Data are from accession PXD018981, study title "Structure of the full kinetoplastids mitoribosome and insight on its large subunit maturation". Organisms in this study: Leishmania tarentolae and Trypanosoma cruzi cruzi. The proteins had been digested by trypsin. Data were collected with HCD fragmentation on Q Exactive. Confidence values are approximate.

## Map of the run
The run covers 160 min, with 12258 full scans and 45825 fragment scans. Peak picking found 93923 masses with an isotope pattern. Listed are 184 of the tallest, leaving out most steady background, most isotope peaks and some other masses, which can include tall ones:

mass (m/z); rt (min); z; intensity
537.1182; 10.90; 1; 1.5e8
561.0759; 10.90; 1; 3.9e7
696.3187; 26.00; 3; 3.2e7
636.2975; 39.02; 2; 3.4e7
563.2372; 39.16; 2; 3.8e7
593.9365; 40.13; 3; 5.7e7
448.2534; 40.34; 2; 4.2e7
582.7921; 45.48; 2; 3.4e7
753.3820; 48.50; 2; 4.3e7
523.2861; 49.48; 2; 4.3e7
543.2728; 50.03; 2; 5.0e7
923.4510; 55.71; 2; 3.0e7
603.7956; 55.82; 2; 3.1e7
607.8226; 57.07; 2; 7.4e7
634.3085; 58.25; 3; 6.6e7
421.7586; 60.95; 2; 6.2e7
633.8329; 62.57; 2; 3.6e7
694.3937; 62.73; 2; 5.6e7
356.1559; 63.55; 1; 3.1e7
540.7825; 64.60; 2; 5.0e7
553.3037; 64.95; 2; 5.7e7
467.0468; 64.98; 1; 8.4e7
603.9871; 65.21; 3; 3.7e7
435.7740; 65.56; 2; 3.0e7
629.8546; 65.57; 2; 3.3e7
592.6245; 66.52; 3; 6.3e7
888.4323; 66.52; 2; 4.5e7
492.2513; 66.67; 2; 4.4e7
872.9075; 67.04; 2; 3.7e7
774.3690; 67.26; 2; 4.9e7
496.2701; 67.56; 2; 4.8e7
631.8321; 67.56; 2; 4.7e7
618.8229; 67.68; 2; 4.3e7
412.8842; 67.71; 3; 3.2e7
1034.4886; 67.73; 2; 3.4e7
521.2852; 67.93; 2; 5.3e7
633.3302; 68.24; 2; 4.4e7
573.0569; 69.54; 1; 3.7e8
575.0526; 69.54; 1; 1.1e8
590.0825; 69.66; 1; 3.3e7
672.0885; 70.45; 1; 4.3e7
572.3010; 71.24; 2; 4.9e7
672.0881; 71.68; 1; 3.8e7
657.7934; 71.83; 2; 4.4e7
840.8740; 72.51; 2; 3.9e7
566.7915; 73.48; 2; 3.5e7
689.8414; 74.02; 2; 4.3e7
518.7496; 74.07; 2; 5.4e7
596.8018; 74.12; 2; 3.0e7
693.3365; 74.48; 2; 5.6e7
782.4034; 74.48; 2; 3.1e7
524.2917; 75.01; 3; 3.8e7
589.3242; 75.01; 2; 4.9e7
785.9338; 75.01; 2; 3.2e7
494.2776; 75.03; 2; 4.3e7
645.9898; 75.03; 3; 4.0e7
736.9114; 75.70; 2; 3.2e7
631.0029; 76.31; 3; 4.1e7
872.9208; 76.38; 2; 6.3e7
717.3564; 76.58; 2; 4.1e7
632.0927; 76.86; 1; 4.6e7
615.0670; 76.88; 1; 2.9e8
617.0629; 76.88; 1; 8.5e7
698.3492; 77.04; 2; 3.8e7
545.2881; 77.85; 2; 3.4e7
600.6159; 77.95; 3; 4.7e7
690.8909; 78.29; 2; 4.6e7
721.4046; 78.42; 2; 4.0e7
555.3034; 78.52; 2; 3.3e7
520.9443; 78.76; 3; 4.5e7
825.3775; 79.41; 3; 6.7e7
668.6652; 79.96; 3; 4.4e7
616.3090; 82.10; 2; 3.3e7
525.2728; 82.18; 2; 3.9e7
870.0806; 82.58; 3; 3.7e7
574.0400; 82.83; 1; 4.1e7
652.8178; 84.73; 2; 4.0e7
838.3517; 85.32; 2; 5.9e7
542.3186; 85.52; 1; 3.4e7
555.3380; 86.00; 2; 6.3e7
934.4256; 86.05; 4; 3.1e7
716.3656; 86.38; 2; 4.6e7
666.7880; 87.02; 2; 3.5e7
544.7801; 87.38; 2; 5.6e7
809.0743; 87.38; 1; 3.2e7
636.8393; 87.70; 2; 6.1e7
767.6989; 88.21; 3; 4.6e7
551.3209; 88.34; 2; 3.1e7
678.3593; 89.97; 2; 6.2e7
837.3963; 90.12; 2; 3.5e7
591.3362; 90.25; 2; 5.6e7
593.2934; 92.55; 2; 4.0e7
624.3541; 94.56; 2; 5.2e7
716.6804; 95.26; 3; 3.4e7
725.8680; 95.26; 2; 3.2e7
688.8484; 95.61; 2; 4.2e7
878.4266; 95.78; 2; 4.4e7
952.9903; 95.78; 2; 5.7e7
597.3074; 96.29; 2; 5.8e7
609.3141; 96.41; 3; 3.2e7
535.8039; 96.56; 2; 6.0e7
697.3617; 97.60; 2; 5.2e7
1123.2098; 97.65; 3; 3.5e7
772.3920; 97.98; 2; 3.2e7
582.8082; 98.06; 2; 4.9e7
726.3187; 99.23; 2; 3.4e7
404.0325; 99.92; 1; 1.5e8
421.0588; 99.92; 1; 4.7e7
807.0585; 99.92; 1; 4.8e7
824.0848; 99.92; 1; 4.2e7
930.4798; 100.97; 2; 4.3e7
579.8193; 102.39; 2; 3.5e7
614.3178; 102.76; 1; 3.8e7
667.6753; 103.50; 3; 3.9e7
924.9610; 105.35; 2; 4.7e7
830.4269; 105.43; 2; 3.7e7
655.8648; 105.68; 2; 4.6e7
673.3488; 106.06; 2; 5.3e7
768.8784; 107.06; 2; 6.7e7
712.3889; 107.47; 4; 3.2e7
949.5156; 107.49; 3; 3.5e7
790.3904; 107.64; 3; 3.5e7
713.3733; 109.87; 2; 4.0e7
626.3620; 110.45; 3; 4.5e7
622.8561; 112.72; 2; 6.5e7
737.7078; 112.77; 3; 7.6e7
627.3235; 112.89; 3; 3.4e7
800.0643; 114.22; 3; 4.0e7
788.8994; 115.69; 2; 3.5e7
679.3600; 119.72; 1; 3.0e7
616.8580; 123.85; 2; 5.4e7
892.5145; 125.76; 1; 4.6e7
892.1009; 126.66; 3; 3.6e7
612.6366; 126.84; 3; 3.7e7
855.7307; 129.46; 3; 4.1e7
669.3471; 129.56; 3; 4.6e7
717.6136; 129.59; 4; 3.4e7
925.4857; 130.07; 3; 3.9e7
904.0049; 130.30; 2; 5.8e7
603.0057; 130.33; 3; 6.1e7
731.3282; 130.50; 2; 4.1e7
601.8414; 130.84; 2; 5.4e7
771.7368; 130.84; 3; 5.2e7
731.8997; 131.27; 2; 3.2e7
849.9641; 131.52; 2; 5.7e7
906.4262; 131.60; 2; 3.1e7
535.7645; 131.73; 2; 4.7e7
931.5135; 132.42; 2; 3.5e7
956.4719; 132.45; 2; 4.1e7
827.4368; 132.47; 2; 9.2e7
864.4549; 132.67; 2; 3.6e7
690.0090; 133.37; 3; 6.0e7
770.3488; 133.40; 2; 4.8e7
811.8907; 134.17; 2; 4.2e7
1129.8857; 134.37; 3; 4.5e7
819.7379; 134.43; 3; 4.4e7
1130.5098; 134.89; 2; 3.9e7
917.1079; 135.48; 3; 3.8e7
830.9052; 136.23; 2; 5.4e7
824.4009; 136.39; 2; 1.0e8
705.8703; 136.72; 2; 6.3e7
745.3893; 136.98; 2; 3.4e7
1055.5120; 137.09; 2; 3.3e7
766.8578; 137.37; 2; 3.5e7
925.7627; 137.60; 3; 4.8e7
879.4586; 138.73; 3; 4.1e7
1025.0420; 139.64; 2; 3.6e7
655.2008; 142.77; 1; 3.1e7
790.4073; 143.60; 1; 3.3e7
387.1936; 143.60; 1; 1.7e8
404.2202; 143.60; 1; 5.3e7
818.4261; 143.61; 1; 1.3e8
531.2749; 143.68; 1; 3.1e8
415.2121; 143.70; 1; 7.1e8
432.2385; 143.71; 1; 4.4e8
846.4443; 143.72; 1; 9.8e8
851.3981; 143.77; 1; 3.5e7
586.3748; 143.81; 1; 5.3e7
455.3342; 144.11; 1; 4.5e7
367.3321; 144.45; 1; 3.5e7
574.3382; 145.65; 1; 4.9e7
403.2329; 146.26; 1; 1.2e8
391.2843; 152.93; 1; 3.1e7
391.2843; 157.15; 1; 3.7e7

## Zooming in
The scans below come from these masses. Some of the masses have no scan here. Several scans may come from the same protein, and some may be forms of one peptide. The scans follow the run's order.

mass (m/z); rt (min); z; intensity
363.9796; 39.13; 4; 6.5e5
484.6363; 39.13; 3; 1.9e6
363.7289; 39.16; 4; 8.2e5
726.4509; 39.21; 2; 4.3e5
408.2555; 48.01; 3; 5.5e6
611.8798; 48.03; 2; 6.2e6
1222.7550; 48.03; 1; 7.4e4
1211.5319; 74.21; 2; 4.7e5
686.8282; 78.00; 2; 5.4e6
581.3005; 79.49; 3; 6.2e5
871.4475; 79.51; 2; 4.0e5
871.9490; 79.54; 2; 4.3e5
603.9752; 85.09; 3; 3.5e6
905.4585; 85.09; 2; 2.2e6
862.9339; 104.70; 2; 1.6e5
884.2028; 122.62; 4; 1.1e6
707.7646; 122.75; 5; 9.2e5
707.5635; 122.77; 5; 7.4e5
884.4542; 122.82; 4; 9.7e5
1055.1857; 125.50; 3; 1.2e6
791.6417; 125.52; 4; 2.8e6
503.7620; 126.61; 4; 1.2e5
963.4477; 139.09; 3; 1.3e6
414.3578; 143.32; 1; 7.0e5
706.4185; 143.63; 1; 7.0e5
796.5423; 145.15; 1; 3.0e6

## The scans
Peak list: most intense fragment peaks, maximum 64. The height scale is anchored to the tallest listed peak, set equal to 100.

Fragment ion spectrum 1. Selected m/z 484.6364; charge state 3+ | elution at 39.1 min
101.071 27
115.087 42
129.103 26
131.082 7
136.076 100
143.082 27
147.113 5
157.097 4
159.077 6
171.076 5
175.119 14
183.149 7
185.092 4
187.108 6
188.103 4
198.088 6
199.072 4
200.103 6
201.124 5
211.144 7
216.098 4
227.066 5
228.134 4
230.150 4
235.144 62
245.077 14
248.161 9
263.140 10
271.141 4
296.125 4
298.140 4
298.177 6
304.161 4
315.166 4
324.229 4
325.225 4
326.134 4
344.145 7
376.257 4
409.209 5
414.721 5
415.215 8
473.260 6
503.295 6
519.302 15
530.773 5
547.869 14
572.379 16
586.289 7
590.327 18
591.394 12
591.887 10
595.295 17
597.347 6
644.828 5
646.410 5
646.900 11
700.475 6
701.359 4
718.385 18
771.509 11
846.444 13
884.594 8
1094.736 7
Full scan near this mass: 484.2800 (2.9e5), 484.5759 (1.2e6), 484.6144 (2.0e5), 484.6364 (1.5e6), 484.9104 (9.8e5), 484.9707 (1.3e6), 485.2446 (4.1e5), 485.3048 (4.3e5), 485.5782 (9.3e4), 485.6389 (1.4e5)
Labelled peaks: 147.113 y1, 248.161 y2, 376.257 y3, 572.379 y5, 700.475 y6, 771.509 y7, 884.594 y8, 1094.736 y10, 547.869 y10++, 143.082 b2, 271.141 b3, 129.103 y1-H2O, 230.150 y2-H2O, 646.410 y12-H2O++, 646.900 y12-NH3++, 115.087 a2, 298.177 SPL internal, 324.229 PLL internal, 325.225 KPV internal, 101.071 imm. Q
Call: AAQSPLLAKPVKTK
Match probability: 0.99
Further peaks fit a co-eluting peptide: YVEDVQQSAKER/3 at m/z 484.58, with 175.119 y1, 263.140 b2, 304.161 y2, 503.295 y4, 590.327 y5, 718.385 y6, 846.444 y7

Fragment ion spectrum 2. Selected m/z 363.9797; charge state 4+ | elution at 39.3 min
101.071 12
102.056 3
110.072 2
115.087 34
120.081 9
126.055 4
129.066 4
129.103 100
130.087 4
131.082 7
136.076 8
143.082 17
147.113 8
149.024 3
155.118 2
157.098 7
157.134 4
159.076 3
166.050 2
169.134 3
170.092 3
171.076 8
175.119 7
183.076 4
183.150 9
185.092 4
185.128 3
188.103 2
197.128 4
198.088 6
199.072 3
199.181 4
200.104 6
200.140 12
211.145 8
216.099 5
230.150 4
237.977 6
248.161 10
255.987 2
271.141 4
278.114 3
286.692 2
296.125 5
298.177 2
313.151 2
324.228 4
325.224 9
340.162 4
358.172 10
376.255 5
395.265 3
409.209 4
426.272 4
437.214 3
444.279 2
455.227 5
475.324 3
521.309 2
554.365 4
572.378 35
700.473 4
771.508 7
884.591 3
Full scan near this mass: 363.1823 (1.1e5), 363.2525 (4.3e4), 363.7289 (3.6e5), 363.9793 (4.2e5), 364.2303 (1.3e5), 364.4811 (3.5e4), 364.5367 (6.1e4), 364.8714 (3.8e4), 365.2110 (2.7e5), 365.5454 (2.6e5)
Labelled peaks: 147.113 y1, 248.161 y2, 376.255 y3, 475.324 y4, 572.378 y5, 286.692 y5++, 700.473 y6, 771.508 y7, 884.591 y8, 143.082 b2, 271.141 b3, 358.172 b4, 455.227 b5, 129.103 y1-H2O, 130.087 y1-NH3, 230.150 y2-H2O, 554.365 y5-H2O, 340.162 b4-H2O, 437.214 b5-H2O, 115.087 a2, 298.177 SPL internal, 313.151 QSP internal, 324.228 PLL internal, 325.224 KPV internal, 395.265 PLLA internal, 426.272 PVKT internal, 101.071 imm. Q
Call: AAQSPLLAKPVKTK isolated at M+1
Match probability: 0.99

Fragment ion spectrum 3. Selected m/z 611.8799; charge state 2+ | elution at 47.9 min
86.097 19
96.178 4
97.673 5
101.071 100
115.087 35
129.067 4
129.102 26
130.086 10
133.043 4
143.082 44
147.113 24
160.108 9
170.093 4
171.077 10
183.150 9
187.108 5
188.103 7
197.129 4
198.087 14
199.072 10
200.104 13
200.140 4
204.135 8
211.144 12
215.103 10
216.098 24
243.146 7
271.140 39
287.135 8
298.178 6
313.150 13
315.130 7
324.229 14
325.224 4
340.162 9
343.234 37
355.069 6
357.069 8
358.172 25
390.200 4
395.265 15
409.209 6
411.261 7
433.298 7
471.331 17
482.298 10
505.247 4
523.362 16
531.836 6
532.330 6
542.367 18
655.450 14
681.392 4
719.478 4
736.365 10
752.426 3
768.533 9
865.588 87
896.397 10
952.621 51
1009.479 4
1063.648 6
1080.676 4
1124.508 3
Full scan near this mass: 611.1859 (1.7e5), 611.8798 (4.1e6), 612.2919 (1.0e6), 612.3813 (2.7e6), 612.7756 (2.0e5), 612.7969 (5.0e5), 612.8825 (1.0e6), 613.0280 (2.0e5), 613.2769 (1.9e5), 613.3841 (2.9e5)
Against scan 1, the neutral mass is about 229.14 Da lighter. Recurring here: that scan's b2, b3 and y1. Moved by the same mass: scan 1's y5 to 343.234 (y3 here), y6 to 471.331 (y4 here), y7 to 542.367 (y5 here), y8 to 655.450 (y6 here), y10 to 865.588 (y8 here).
Labelled peaks: 147.113 y1, 343.234 y3, 471.331 y4, 542.367 y5, 655.450 y6, 768.533 y7, 865.588 y8, 433.298 y8++, 952.621 y9, 1080.676 y10, 143.082 b2, 271.140 b3, 358.172 b4, 681.392 b7, 752.426 b8, 129.102 y1-H2O, 130.086 y1-NH3, 325.224 y3-H2O, 1063.648 y10-NH3, 531.836 y10-H2O++, 532.330 y10-NH3++, 340.162 b4-H2O, 115.087 a2, 243.146 a3, 183.150 PL-CO internal, 188.103 QS-CO internal, 197.129 PV internal, 198.087 QS-H2O internal, 200.104 AQ internal, 200.140 AK internal, 211.144 PL internal, 216.098 QS internal, 287.135 AQS internal, 298.178 SPL internal, 313.150 QSP internal, 324.229 PLL internal, 395.265 PLLA internal, 411.261 SPLL internal, 523.362 PLLAK internal, 86.097 imm. L/I, 101.071 imm. Q
Call: AAQSPLLAKPVK
Match probability: 0.99

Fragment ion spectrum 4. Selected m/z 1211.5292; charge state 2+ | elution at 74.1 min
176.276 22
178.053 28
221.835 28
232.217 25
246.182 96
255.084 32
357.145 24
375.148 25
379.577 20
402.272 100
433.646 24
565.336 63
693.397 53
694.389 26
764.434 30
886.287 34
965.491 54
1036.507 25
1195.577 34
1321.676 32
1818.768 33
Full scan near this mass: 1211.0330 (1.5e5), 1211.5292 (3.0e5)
Labelled peaks: nothing assigned
Call: unassigned

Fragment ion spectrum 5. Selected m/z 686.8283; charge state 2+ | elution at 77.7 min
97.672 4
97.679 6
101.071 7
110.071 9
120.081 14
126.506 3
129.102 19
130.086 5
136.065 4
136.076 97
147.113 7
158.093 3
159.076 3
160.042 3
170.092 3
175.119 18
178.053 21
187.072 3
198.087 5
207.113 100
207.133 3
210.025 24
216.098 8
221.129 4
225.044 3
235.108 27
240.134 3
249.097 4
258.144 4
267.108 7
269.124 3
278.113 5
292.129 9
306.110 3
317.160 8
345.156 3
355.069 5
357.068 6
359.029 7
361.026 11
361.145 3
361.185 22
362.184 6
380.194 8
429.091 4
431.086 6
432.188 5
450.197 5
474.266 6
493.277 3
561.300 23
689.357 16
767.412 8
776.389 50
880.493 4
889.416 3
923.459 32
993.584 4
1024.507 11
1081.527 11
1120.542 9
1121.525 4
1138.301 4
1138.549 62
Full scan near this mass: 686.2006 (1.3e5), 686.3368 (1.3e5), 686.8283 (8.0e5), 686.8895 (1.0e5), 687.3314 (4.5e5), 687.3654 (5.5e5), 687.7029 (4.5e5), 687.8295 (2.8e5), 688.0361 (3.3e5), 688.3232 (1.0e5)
Labelled peaks: 175.119 y1, 361.185 y3, 474.266 y4, 561.300 y5, 689.357 y6, 776.389 y7, 923.459 y8, 1024.507 y9, 1081.527 y10, 1138.549 y11, 235.108 b2, 292.129 b3, 450.197 b5, 158.093 y1-NH3, 1120.542 y11-H2O, 1121.525 y11-NH3, 432.188 b5-H2O, 207.113 a2, 159.076 GT internal, 187.072 GE internal, 198.087 SQ-H2O internal, 216.098 SQ internal, 240.134 SIG-H2O internal, 258.144 SIG internal, 278.113 YGG internal, 101.071 imm. Q, 120.081 imm. F, 136.076 imm. Y
Call: AYGGTFSQSIGER
Match probability: 0.99

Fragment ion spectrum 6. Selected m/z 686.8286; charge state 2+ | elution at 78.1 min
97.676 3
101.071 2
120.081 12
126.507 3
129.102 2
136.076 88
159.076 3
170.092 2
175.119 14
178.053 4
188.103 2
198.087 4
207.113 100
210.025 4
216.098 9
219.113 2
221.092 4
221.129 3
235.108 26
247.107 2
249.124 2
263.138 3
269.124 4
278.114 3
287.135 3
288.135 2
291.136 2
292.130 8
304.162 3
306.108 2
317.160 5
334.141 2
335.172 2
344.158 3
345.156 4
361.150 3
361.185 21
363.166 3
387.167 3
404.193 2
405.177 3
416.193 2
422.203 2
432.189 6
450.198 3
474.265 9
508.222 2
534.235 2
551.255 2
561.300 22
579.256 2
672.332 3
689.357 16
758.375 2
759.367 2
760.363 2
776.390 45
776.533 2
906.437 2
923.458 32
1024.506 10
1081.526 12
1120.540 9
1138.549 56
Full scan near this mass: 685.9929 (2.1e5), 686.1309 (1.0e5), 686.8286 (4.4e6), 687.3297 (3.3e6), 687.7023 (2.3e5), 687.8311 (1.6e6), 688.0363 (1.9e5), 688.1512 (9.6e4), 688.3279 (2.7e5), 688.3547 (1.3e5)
The same precursor as scan 5 and at about the same time. Shared peaks include that scan's y4, y5, y6, y7, y8, y9, y10 and y11.
Labelled peaks: 175.119 y1, 304.162 y2, 361.185 y3, 474.265 y4, 561.300 y5, 689.357 y6, 776.390 y7, 923.458 y8, 1024.506 y9, 1081.526 y10, 1138.549 y11, 235.108 b2, 292.130 b3, 450.198 b5, 287.135 y2-NH3, 344.158 y3-NH3, 672.332 y6-NH3, 758.375 y7-H2O, 759.367 y7-NH3, 906.437 y8-NH3, 1120.540 y11-H2O, 432.189 b5-H2O, 579.256 b6-H2O, 207.113 a2, 422.203 a5, 159.076 GT internal, 188.103 SQ-CO internal, 198.087 SQ-H2O internal, 216.098 SQ internal, 221.092 YG internal, 221.129 TF-CO internal, 249.124 TF internal, 278.114 YGG internal, 345.156 FSQ-H2O internal, 363.166 FSQ internal, 101.071 imm. Q, 120.081 imm. F, 136.076 imm. Y
Call: AYGGTFSQSIGER
Match probability: 0.99

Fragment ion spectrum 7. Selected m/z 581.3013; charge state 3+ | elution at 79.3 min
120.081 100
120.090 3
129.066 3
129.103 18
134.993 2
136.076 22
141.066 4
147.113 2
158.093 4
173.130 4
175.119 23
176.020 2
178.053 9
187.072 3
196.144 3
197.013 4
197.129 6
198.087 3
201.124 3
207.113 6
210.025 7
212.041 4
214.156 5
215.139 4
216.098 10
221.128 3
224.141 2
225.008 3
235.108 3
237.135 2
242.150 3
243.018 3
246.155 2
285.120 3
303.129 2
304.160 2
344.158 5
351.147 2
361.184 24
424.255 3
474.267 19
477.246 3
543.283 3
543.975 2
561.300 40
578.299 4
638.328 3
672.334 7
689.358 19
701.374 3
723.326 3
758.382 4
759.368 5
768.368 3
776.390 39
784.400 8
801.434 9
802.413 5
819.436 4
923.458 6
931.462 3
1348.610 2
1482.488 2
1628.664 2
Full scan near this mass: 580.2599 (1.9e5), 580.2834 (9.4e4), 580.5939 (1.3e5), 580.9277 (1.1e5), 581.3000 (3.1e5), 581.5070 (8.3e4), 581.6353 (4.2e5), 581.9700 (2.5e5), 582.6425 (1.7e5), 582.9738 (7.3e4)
Against scan 6, the neutral mass is about 369.24 Da heavier. Shared peaks include scan 6's y1, y2, y3, y4, y5, y6, y7 and y8. Moved by the same mass: scan 6's b5 to 819.436 (b8 here).
Labelled peaks: 175.119 y1, 304.160 y2, 361.184 y3, 474.267 y4, 561.300 y5, 689.358 y6, 776.390 y7, 923.458 y8, 242.150 b2, 819.436 b8, 158.093 y1-NH3, 344.158 y3-NH3, 672.334 y6-NH3, 758.382 y7-H2O, 759.368 y7-NH3, 224.141 b2-H2O, 424.255 b4-NH3, 802.413 b8-NH3, 214.156 a2, 173.130 SI-CO internal, 187.072 GE internal, 198.087 SQ-H2O internal, 201.124 SI internal, 207.113 AY-CO internal, 216.098 SQ internal, 235.108 AY internal, 285.120 SQS-H2O internal, 303.129 SQS internal, 120.081 imm. F, 136.076 imm. Y
Call: QLKAYGGTFSQSIGER
Match probability: 0.99

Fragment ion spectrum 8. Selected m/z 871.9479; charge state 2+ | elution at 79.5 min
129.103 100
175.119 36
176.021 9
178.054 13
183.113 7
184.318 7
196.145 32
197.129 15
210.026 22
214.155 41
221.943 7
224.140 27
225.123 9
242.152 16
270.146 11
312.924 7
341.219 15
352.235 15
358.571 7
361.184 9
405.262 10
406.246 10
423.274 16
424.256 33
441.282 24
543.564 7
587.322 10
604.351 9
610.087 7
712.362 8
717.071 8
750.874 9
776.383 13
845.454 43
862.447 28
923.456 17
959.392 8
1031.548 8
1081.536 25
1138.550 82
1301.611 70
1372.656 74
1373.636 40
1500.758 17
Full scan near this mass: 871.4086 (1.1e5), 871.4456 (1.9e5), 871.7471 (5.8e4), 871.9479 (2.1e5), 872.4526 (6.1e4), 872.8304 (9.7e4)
Labelled peaks: 175.119 y1, 361.184 y3, 776.383 y7, 923.456 y8, 1081.536 y10, 1138.550 y11, 1301.611 y12, 1372.656 y13, 1500.758 y14, 750.874 y14++, 242.152 b2, 441.282 b4, 604.351 b5, 224.140 b2-H2O, 225.123 b2-NH3, 352.235 b3-H2O, 423.274 b4-H2O, 424.256 b4-NH3, 587.322 b5-NH3, 214.155 a2, 862.447 precursor-H2O++
Call: QLKAYGGTFSQSIGER isolated at M+1
Match probability: 0.99

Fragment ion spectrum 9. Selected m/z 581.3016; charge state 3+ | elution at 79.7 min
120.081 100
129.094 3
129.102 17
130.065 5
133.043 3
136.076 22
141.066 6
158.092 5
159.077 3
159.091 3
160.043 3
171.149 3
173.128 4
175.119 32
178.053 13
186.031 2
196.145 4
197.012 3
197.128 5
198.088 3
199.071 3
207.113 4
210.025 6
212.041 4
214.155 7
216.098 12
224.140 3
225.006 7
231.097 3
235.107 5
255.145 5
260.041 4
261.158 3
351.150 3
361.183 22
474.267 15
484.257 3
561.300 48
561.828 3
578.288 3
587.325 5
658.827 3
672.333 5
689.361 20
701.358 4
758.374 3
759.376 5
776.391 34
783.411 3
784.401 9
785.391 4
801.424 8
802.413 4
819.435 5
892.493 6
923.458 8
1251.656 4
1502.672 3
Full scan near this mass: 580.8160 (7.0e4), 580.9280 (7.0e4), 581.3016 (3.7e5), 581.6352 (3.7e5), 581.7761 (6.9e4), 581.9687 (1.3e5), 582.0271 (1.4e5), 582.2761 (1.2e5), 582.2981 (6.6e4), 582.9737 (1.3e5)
The same precursor as scan 7 and at about the same time. The peaks in common include scan 7's b8, y1, y3, y4, y5, y6, y7 and y8.
Labelled peaks: 175.119 y1, 361.183 y3, 474.267 y4, 561.300 y5, 689.361 y6, 776.391 y7, 923.458 y8, 819.435 b8, 158.092 y1-NH3, 672.333 y6-NH3, 758.374 y7-H2O, 224.140 b2-H2O, 587.325 b5-NH3, 701.358 b7-NH3, 801.424 b8-H2O, 802.413 b8-NH3, 214.155 a2, 141.066 GT-H2O internal, 159.077 GT internal, 198.088 SQ-H2O internal, 207.113 AY-CO internal, 216.098 SQ internal, 235.107 AY internal, 120.081 imm. F, 136.076 imm. Y
Call: QLKAYGGTFSQSIGER
Match probability: 0.90

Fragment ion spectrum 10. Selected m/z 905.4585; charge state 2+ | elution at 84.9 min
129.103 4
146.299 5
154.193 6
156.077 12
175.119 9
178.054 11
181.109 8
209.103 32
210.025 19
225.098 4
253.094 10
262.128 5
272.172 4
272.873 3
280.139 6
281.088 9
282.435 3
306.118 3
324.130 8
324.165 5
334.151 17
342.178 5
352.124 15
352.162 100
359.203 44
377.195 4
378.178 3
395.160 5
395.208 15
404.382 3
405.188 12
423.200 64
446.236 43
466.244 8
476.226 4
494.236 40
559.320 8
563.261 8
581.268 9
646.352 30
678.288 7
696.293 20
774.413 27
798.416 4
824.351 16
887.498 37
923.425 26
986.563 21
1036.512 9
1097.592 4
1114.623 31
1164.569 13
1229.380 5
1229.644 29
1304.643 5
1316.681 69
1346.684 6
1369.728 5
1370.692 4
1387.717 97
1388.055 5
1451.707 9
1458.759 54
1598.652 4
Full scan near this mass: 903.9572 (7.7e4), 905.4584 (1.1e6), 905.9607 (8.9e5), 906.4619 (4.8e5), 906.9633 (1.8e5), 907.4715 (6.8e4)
Labelled peaks: 175.119 y1, 359.203 y3, 446.236 y4, 559.320 y5, 646.352 y6, 774.413 y7, 887.498 y8, 986.563 y9, 1114.623 y10, 1229.644 y11, 1316.681 y12, 1387.717 y13, 1458.759 y14, 798.416 y15++, 352.162 b3, 423.200 b4, 494.236 b5, 581.268 b6, 696.293 b7, 824.351 b8, 923.425 b9, 1036.512 b10, 1164.569 b11, 1451.707 b14, 342.178 y3-NH3, 1097.592 y10-NH3, 1370.692 y13-NH3, 334.151 b3-H2O, 405.188 b4-H2O, 476.226 b5-H2O, 563.261 b6-H2O, 678.288 b7-H2O, 1346.684 b13-H2O, 324.165 a3, 466.244 a5, 181.109 HA-CO internal, 209.103 HA internal, 225.098 DH-CO internal, 253.094 DH internal, 280.139 HAA internal, 324.130 DHA internal
Call: VDHAASDQVLQSLSPSR
Match probability: 0.99

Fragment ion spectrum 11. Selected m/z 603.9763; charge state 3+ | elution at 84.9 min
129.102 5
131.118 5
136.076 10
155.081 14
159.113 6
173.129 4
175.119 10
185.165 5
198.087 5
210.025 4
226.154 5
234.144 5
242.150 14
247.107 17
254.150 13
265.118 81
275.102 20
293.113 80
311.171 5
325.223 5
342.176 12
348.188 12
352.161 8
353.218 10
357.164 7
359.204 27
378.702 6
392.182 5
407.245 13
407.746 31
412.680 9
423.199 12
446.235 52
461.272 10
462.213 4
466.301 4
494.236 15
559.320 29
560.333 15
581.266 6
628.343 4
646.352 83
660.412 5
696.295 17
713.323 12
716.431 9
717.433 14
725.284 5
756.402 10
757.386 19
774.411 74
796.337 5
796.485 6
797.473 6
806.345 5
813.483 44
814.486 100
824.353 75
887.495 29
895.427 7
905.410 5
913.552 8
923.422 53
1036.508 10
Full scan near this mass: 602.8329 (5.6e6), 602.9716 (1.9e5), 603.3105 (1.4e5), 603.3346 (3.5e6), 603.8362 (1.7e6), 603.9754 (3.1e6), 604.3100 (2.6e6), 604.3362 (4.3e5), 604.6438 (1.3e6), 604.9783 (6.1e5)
The same neutral mass as scan 10, in a different charge state and at about the same time. The peaks in common include that scan's b10, y1, y3, y4, y5, y6, y7 and y8.
Labelled peaks: 175.119 y1, 359.204 y3, 446.235 y4, 559.320 y5, 646.352 y6, 774.411 y7, 887.495 y8, 352.161 b3, 423.199 b4, 494.236 b5, 581.266 b6, 696.295 b7, 824.353 b8, 412.680 b8++, 923.422 b9, 462.213 b9++, 1036.508 b10, 342.176 y3-NH3, 628.343 y6-H2O, 756.402 y7-H2O, 757.386 y7-NH3, 378.702 y7-H2O++, 806.345 b8-H2O, 905.410 b9-H2O, 895.427 a9, 242.150 LQ internal
Call: VDHAASDQVLQSLSPSR
Match probability: 0.99
Further peaks fit a co-eluting peptide: EYVPGVVLNSK/2 at m/z 602.83, with 234.144 y2, 293.113 b2, 348.188 y3, 392.182 b3, 461.272 y4, 716.431 y7, 813.483 y8

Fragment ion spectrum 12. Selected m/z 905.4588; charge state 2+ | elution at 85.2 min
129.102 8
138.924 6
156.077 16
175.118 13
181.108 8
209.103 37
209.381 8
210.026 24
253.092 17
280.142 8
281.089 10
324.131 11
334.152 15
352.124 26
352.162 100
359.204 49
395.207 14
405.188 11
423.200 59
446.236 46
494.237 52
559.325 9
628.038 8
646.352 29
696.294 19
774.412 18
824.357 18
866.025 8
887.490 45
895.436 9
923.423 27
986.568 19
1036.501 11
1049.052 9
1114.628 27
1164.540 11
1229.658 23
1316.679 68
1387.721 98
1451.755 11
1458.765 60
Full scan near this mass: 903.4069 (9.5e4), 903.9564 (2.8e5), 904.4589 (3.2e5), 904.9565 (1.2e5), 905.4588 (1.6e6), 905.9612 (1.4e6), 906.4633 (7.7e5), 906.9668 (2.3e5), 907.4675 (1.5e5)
Same precursor as scan 10 and at about the same time. The peaks in common include scan 10's y7, y8, y9, y10, y11, y12, y13 and y14.
Labelled peaks: 175.118 y1, 359.204 y3, 446.236 y4, 559.325 y5, 646.352 y6, 774.412 y7, 887.490 y8, 986.568 y9, 1114.628 y10, 1229.658 y11, 1316.679 y12, 1387.721 y13, 1458.765 y14, 352.162 b3, 423.200 b4, 494.237 b5, 696.294 b7, 824.357 b8, 923.423 b9, 1036.501 b10, 334.152 b3-H2O, 405.188 b4-H2O, 395.207 a4, 181.108 HA-CO internal, 209.103 HA internal, 253.092 DH internal, 280.142 HAA internal, 324.131 DHA internal
Call: VDHAASDQVLQSLSPSR
Match probability: 0.99

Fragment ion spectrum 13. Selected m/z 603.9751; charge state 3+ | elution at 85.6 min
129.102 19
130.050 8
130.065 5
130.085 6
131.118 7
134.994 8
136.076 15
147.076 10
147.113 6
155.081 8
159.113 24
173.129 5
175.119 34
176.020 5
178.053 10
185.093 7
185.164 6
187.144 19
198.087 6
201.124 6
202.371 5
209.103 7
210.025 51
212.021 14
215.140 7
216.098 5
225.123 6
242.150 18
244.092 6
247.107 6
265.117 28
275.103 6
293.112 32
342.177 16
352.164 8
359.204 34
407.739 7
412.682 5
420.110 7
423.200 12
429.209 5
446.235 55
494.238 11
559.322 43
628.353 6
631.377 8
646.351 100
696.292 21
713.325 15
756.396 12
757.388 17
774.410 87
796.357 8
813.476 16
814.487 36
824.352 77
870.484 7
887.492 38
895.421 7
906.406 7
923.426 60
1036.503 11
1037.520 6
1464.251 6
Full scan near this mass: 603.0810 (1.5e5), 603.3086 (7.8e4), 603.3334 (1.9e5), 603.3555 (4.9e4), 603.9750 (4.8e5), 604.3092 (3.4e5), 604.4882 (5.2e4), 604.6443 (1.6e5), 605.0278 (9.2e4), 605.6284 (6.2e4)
The same neutral mass as scan 12, at another charge and at about the same time. Shared peaks include that scan's b10, y1, y3, y4, y5, y6, y7 and y8.
Labelled peaks: 175.119 y1, 359.204 y3, 446.235 y4, 559.322 y5, 646.351 y6, 774.410 y7, 887.492 y8, 352.164 b3, 423.200 b4, 494.238 b5, 696.292 b7, 824.352 b8, 412.682 b8++, 923.426 b9, 1036.503 b10, 342.177 y3-NH3, 429.209 y4-NH3, 756.396 y7-H2O, 757.388 y7-NH3, 906.406 b9-NH3, 796.357 a8, 895.421 a9, 173.129 SL-CO internal, 185.093 SP internal, 198.087 QS-H2O internal, 201.124 SL internal, 209.103 HA internal, 216.098 QS internal, 242.150 LQ internal, 244.092 DQ internal
Call: VDHAASDQVLQSLSPSR
Match probability: 0.99

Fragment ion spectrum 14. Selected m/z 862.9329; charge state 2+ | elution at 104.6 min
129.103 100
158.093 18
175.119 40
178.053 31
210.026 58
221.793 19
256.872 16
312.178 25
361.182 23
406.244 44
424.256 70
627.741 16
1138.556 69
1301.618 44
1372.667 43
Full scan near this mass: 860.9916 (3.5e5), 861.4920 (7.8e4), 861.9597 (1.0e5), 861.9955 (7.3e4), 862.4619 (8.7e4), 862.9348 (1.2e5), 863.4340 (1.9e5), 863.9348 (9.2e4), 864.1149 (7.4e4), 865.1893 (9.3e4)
Relative to scan 6, the neutral mass is about 352.21 Da heavier. Recurring here: that scan's y1, y3 and y11.
Labelled peaks: 175.119 y1, 361.182 y3, 1138.556 y11, 1301.618 y12, 1372.667 y13, 424.256 b4, 158.093 y1-NH3, 406.244 b4-H2O
Call: (-17.03)-QLKAYGGTFSQSIGER
Match probability: 0.90

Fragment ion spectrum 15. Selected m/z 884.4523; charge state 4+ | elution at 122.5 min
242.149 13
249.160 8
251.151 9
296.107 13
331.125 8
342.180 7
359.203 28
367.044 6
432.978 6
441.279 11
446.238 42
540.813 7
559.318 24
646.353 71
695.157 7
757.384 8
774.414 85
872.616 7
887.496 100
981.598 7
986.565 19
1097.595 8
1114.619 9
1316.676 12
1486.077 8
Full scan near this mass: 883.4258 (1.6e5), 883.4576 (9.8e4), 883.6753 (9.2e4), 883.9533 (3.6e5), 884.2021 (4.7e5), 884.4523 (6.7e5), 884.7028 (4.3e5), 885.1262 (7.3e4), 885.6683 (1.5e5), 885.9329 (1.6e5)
Labelled peaks: 359.203 y3, 446.238 y4, 559.318 y5, 646.353 y6, 774.414 y7, 887.496 y8, 986.565 y9, 1114.619 y10, 1316.676 y12, 242.149 b2, 441.279 b4, 342.180 y3-NH3, 757.384 y7-NH3, 1097.595 y10-NH3, 331.125 SDQ internal
Call: QLKAYGGTFSQSIGERVDHAASDQVLQSLSPSR isolated at M+2
Match probability: 0.90

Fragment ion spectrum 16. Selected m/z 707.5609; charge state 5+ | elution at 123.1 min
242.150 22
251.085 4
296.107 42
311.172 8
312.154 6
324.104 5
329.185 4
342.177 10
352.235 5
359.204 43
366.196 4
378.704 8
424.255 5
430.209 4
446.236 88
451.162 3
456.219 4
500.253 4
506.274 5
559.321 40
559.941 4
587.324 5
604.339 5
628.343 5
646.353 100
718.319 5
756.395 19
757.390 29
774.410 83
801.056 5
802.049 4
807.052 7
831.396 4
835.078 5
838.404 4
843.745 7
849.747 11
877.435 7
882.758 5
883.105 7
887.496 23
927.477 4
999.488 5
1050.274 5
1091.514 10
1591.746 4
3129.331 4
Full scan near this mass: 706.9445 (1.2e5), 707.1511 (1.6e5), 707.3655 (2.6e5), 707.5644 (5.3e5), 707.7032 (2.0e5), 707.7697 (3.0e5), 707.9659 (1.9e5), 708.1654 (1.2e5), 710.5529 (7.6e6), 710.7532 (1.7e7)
Labelled peaks: 359.204 y3, 446.236 y4, 559.321 y5, 646.353 y6, 774.410 y7, 887.496 y8, 242.150 b2, 849.747 b24+++, 342.177 y3-NH3, 628.343 y6-H2O, 756.395 y7-H2O, 757.390 y7-NH3, 378.704 y7-H2O++, 352.235 b3-H2O, 424.255 b4-NH3, 587.324 b5-NH3
Call: QLKAYGGTFSQSIGERVDHAASDQVLQSLSPSR isolated at M+1
Match probability: 0.80

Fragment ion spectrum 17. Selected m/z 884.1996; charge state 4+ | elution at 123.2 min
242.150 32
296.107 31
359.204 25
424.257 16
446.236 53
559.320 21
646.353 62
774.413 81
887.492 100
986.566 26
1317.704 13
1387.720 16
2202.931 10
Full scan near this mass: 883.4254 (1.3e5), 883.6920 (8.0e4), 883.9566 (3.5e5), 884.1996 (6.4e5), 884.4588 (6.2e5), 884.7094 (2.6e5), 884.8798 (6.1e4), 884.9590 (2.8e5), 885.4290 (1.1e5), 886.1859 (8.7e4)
Labelled peaks: 359.204 y3, 446.236 y4, 559.320 y5, 646.353 y6, 774.413 y7, 887.492 y8, 986.566 y9, 1387.720 y13, 242.150 b2, 424.257 b4-NH3
Call: QLKAYGGTFSQSIGERVDHAASDQVLQSLSPSR isolated at M+1
Match probability: 0.85

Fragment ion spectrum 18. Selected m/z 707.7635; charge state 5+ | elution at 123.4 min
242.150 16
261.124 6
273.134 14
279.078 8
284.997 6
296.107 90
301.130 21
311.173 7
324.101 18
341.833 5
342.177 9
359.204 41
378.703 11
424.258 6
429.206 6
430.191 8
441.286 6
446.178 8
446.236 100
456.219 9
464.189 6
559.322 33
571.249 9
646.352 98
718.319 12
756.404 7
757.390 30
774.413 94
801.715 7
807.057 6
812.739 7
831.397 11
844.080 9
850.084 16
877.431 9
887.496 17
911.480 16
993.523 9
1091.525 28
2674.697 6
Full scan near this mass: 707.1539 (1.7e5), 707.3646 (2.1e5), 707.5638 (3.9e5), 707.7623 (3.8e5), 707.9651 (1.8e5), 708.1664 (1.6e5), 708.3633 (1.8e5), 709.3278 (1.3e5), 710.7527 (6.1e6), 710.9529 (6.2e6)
Labelled peaks: 359.204 y3, 446.236 y4, 559.322 y5, 646.352 y6, 774.413 y7, 887.496 y8, 242.150 b2, 441.286 b4, 807.057 b23+++, 342.177 y3-NH3, 429.206 y4-NH3, 756.404 y7-H2O, 757.390 y7-NH3, 378.703 y7-H2O++, 424.258 b4-NH3, 430.191 SDQV internal
Call: QLKAYGGTFSQSIGERVDHAASDQVLQSLSPSR isolated at M+2
Match probability: 0.90

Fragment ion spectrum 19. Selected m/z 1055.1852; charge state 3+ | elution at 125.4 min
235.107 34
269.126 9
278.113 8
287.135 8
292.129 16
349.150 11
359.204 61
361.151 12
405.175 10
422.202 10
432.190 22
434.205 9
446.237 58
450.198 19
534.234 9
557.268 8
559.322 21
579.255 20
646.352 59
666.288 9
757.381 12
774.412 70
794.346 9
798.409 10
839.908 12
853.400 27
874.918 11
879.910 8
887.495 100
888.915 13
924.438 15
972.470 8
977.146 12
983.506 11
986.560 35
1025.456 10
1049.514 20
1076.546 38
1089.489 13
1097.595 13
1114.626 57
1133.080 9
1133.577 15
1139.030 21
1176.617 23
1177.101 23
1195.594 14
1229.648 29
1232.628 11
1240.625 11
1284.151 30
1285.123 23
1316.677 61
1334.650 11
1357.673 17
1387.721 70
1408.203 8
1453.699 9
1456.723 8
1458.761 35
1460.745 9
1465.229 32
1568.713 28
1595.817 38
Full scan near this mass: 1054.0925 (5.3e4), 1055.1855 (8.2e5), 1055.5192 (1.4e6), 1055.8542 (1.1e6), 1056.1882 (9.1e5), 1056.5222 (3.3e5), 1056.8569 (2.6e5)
Against scan 11, this peptide measures about 1353.63 Da heavier. The peaks in common include that scan's y3, y4, y5, y6, y7 and y8. Shifted by that mass, divided by the ion's charge: that scan's b8++ to 1089.489 (b21++ here), b9++ to 1139.030 (b22++ here).
Labelled peaks: 359.204 y3, 446.237 y4, 559.322 y5, 646.352 y6, 774.412 y7, 887.495 y8, 986.560 y9, 1114.626 y10, 1229.648 y11, 1316.677 y12, 1387.721 y13, 1458.761 y14, 1595.817 y15, 798.409 y15++, 983.506 y18++, 1076.546 y20++, 1133.080 y21++, 1176.617 y22++, 1240.625 y23++, 1284.151 y24++, 1357.673 y25++, 1408.203 y26++, 1465.229 y28++, 977.146 y28+++, 235.107 b2, 292.129 b3, 349.150 b4, 450.198 b5, 1453.699 b14, 1568.713 b15, 853.400 b16++, 888.915 b17++, 924.438 b18++, 1025.456 b20++, 1089.489 b21++, 1139.030 b22++, 757.381 y7-NH3, 1097.595 y10-NH3, 1456.723 y28-NH3++, 432.190 b5-H2O, 579.255 b6-H2O, 666.288 b7-H2O, 794.346 b8-H2O, 879.910 b17-H2O++, 422.202 a5, 1049.514 precursor-NH3+++, 278.113 YGG internal, 1133.577 y21++ isotope
Call: AYGGTFSQSIGERVDHAASDQVLQSLSPSR
Match probability: 0.99

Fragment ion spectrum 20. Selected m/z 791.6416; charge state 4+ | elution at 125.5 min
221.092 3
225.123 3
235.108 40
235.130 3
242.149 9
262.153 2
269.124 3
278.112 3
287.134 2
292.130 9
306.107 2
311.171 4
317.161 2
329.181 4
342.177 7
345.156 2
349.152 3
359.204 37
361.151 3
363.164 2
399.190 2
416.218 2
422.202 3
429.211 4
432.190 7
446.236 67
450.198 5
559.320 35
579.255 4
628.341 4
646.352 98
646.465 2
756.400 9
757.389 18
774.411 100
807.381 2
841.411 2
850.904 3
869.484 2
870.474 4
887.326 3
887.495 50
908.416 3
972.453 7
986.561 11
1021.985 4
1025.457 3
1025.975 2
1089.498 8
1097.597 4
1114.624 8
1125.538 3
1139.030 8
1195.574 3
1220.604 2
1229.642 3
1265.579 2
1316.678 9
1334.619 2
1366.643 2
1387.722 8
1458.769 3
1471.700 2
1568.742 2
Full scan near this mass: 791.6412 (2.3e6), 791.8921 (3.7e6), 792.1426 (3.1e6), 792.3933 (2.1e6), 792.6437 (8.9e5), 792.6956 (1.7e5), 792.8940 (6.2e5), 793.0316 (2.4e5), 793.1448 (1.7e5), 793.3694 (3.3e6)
The same neutral mass as scan 19, in a different charge state and at about the same time. The peaks in common include that scan's y7, y8, y9, y10, y11, y12, y13 and y14.
Labelled peaks: 262.153 y2, 359.204 y3, 446.236 y4, 559.320 y5, 646.352 y6, 774.411 y7, 887.495 y8, 986.561 y9, 1114.624 y10, 1229.642 y11, 1316.678 y12, 1387.722 y13, 1458.769 y14, 235.108 b2, 292.130 b3, 349.152 b4, 450.198 b5, 1568.742 b15, 1025.457 b20++, 1089.498 b21++, 1139.030 b22++, 1195.574 b23++, 342.177 y3-NH3, 429.211 y4-NH3, 628.341 y6-H2O, 756.400 y7-H2O, 757.389 y7-NH3, 869.484 y8-H2O, 870.474 y8-NH3, 1097.597 y10-NH3, 432.190 b5-H2O, 579.255 b6-H2O, 422.202 a5, 221.092 YG internal, 242.149 LQ internal, 278.112 YGG internal, 311.171 QSI-H2O internal, 329.181 QSI internal, 345.156 FSQ-H2O internal, 363.164 FSQ internal
Call: AYGGTFSQSIGERVDHAASDQVLQSLSPSR
Match probability: 0.99

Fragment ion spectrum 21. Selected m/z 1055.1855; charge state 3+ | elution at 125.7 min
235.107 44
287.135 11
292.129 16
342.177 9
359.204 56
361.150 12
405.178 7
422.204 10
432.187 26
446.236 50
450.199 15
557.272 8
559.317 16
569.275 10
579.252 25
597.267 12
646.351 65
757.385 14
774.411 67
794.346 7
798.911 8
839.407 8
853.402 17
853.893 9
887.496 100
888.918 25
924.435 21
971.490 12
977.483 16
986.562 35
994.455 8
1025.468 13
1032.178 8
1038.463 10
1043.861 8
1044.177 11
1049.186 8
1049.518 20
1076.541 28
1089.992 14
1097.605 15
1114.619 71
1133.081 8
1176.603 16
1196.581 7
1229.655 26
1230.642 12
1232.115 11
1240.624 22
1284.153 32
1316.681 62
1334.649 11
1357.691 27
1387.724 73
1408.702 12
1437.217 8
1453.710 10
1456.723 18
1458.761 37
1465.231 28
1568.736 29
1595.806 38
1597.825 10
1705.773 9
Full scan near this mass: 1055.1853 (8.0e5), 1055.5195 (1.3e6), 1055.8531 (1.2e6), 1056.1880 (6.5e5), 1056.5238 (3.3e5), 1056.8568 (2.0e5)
The same precursor as scan 19 and at about the same time. Shared peaks include that scan's y15, y20++, y21++, y22++, y23++, y24++, y25++ and y28++.
Labelled peaks: 359.204 y3, 446.236 y4, 559.317 y5, 646.351 y6, 774.411 y7, 887.496 y8, 986.562 y9, 1114.619 y10, 1229.655 y11, 1316.681 y12, 1387.724 y13, 1458.761 y14, 1595.806 y15, 1076.541 y20++, 1133.081 y21++, 1176.603 y22++, 1240.624 y23++, 1284.153 y24++, 1357.691 y25++, 1465.231 y28++, 235.107 b2, 292.129 b3, 450.199 b5, 597.267 b6, 1453.710 b14, 1568.736 b15, 853.402 b16++, 888.918 b17++, 924.435 b18++, 1025.468 b20++, 342.177 y3-NH3, 757.385 y7-NH3, 1097.605 y10-NH3, 1232.115 y23-NH3++, 1456.723 y28-NH3++, 432.187 b5-H2O, 579.252 b6-H2O, 794.346 b8-H2O, 994.455 b10-H2O, 422.204 a5, 569.275 a6, 1049.186 precursor-H2O+++, 1049.518 precursor-NH3+++
Call: AYGGTFSQSIGERVDHAASDQVLQSLSPSR
Match probability: 0.99

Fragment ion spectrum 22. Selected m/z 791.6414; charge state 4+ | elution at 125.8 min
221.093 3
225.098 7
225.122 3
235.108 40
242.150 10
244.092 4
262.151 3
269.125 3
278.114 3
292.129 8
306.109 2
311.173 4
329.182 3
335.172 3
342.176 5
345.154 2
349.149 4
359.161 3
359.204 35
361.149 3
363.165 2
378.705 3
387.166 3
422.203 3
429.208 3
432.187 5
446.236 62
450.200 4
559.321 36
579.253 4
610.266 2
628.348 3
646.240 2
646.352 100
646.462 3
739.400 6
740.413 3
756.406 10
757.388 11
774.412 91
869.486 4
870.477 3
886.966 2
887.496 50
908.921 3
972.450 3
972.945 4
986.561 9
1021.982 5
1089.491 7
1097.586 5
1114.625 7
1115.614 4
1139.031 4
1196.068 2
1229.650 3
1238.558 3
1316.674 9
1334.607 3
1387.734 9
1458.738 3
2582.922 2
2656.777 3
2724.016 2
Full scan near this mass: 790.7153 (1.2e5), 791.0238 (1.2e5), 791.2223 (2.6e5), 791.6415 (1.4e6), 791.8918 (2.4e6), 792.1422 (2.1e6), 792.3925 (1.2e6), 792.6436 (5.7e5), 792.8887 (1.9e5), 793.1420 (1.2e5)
Same precursor as scan 20 and at about the same time. Recurring here: scan 20's y5, y6, y7, y8, y9, y10, y11 and y12.
Labelled peaks: 262.151 y2, 359.204 y3, 446.236 y4, 559.321 y5, 646.352 y6, 774.412 y7, 887.496 y8, 986.561 y9, 1114.625 y10, 1229.650 y11, 1316.674 y12, 235.108 b2, 292.129 b3, 349.149 b4, 450.200 b5, 1089.491 b21++, 1139.031 b22++, 342.176 y3-NH3, 429.208 y4-NH3, 628.348 y6-H2O, 756.406 y7-H2O, 757.388 y7-NH3, 378.705 y7-H2O++, 869.486 y8-H2O, 1097.586 y10-NH3, 432.187 b5-H2O, 579.253 b6-H2O, 422.203 a5, 221.093 YG internal, 242.150 LQ internal, 244.092 DQ internal, 278.114 YGG internal, 311.173 QSI-H2O internal, 329.182 QSI internal, 345.154 FSQ-H2O internal, 363.165 FSQ internal
Call: AYGGTFSQSIGERVDHAASDQVLQSLSPSR
Match probability: 0.99

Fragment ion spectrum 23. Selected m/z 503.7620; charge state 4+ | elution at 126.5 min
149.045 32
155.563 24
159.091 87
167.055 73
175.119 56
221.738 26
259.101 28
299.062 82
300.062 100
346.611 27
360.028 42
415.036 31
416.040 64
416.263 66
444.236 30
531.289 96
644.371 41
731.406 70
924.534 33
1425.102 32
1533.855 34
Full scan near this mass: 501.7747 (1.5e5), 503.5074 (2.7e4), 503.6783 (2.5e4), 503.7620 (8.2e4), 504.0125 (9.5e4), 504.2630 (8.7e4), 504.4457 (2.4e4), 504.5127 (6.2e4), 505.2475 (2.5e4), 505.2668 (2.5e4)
Labelled peaks: nothing assigned
Call: unassigned

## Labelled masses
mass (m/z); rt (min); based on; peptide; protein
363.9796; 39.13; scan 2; AAQSPLLAKPVKTK isolated at M+1; Dead/DEAH box helicase-like protein (A0A640KF27)
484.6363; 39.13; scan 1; AAQSPLLAKPVKTK; Dead/DEAH box helicase-like protein (A0A640KF27)
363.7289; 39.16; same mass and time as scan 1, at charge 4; AAQSPLLAKPVKTK; Dead/DEAH box helicase-like protein (A0A640KF27)
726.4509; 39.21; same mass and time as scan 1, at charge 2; AAQSPLLAKPVKTK; Dead/DEAH box helicase-like protein (A0A640KF27)
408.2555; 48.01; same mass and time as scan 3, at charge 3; AAQSPLLAKPVK; Dead/DEAH box helicase-like protein (A0A640KF27)
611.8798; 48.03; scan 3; AAQSPLLAKPVK; Dead/DEAH box helicase-like protein (A0A640KF27)
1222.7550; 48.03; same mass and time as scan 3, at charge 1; AAQSPLLAKPVK; Dead/DEAH box helicase-like protein (A0A640KF27)
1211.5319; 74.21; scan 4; no label; -
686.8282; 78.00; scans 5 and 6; AYGGTFSQSIGER; Dead/DEAH box helicase-like protein (A0A640KF27)
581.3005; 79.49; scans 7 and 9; QLKAYGGTFSQSIGER; Dead/DEAH box helicase-like protein (A0A640KF27)
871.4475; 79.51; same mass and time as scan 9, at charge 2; QLKAYGGTFSQSIGER; Dead/DEAH box helicase-like protein (A0A640KF27)
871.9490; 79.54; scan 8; QLKAYGGTFSQSIGER isolated at M+1; Dead/DEAH box helicase-like protein (A0A640KF27)
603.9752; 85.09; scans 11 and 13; VDHAASDQVLQSLSPSR; Dead/DEAH box helicase-like protein (A0A640KF27)
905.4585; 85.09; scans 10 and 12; VDHAASDQVLQSLSPSR; Dead/DEAH box helicase-like protein (A0A640KF27)
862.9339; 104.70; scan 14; (-17.03)-QLKAYGGTFSQSIGER; Dead/DEAH box helicase-like protein (A0A640KF27)
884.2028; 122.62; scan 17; QLKAYGGTFSQSIGERVDHAASDQVLQSLSPSR isolated at M+1; Dead/DEAH box helicase-like protein (A0A640KF27)
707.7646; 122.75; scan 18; QLKAYGGTFSQSIGERVDHAASDQVLQSLSPSR isolated at M+2; Dead/DEAH box helicase-like protein (A0A640KF27)
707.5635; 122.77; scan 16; QLKAYGGTFSQSIGERVDHAASDQVLQSLSPSR isolated at M+1 (uncertain); Dead/DEAH box helicase-like protein (A0A640KF27), if the peptide is right
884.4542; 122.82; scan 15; QLKAYGGTFSQSIGERVDHAASDQVLQSLSPSR isolated at M+2; Dead/DEAH box helicase-like protein (A0A640KF27)
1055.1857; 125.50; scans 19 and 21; AYGGTFSQSIGERVDHAASDQVLQSLSPSR; Dead/DEAH box helicase-like protein (A0A640KF27)
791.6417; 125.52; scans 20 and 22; AYGGTFSQSIGERVDHAASDQVLQSLSPSR; Dead/DEAH box helicase-like protein (A0A640KF27)
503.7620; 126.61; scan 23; no label; -
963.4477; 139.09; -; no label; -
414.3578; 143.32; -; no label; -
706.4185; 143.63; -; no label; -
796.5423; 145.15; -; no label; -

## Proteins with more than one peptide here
- Scans 1, 2, 3, 5, 6, 7, 8, 9, 10, 11, 12, 13, 14, 15, 17, 18, 19, 20, 21 and 22: 7 peptides of Dead/DEAH box helicase-like protein (LtaPh_0908600, A0A640KF27). These scans cover residues 63-109 of its 769 residues. Scan 16 may belong here too.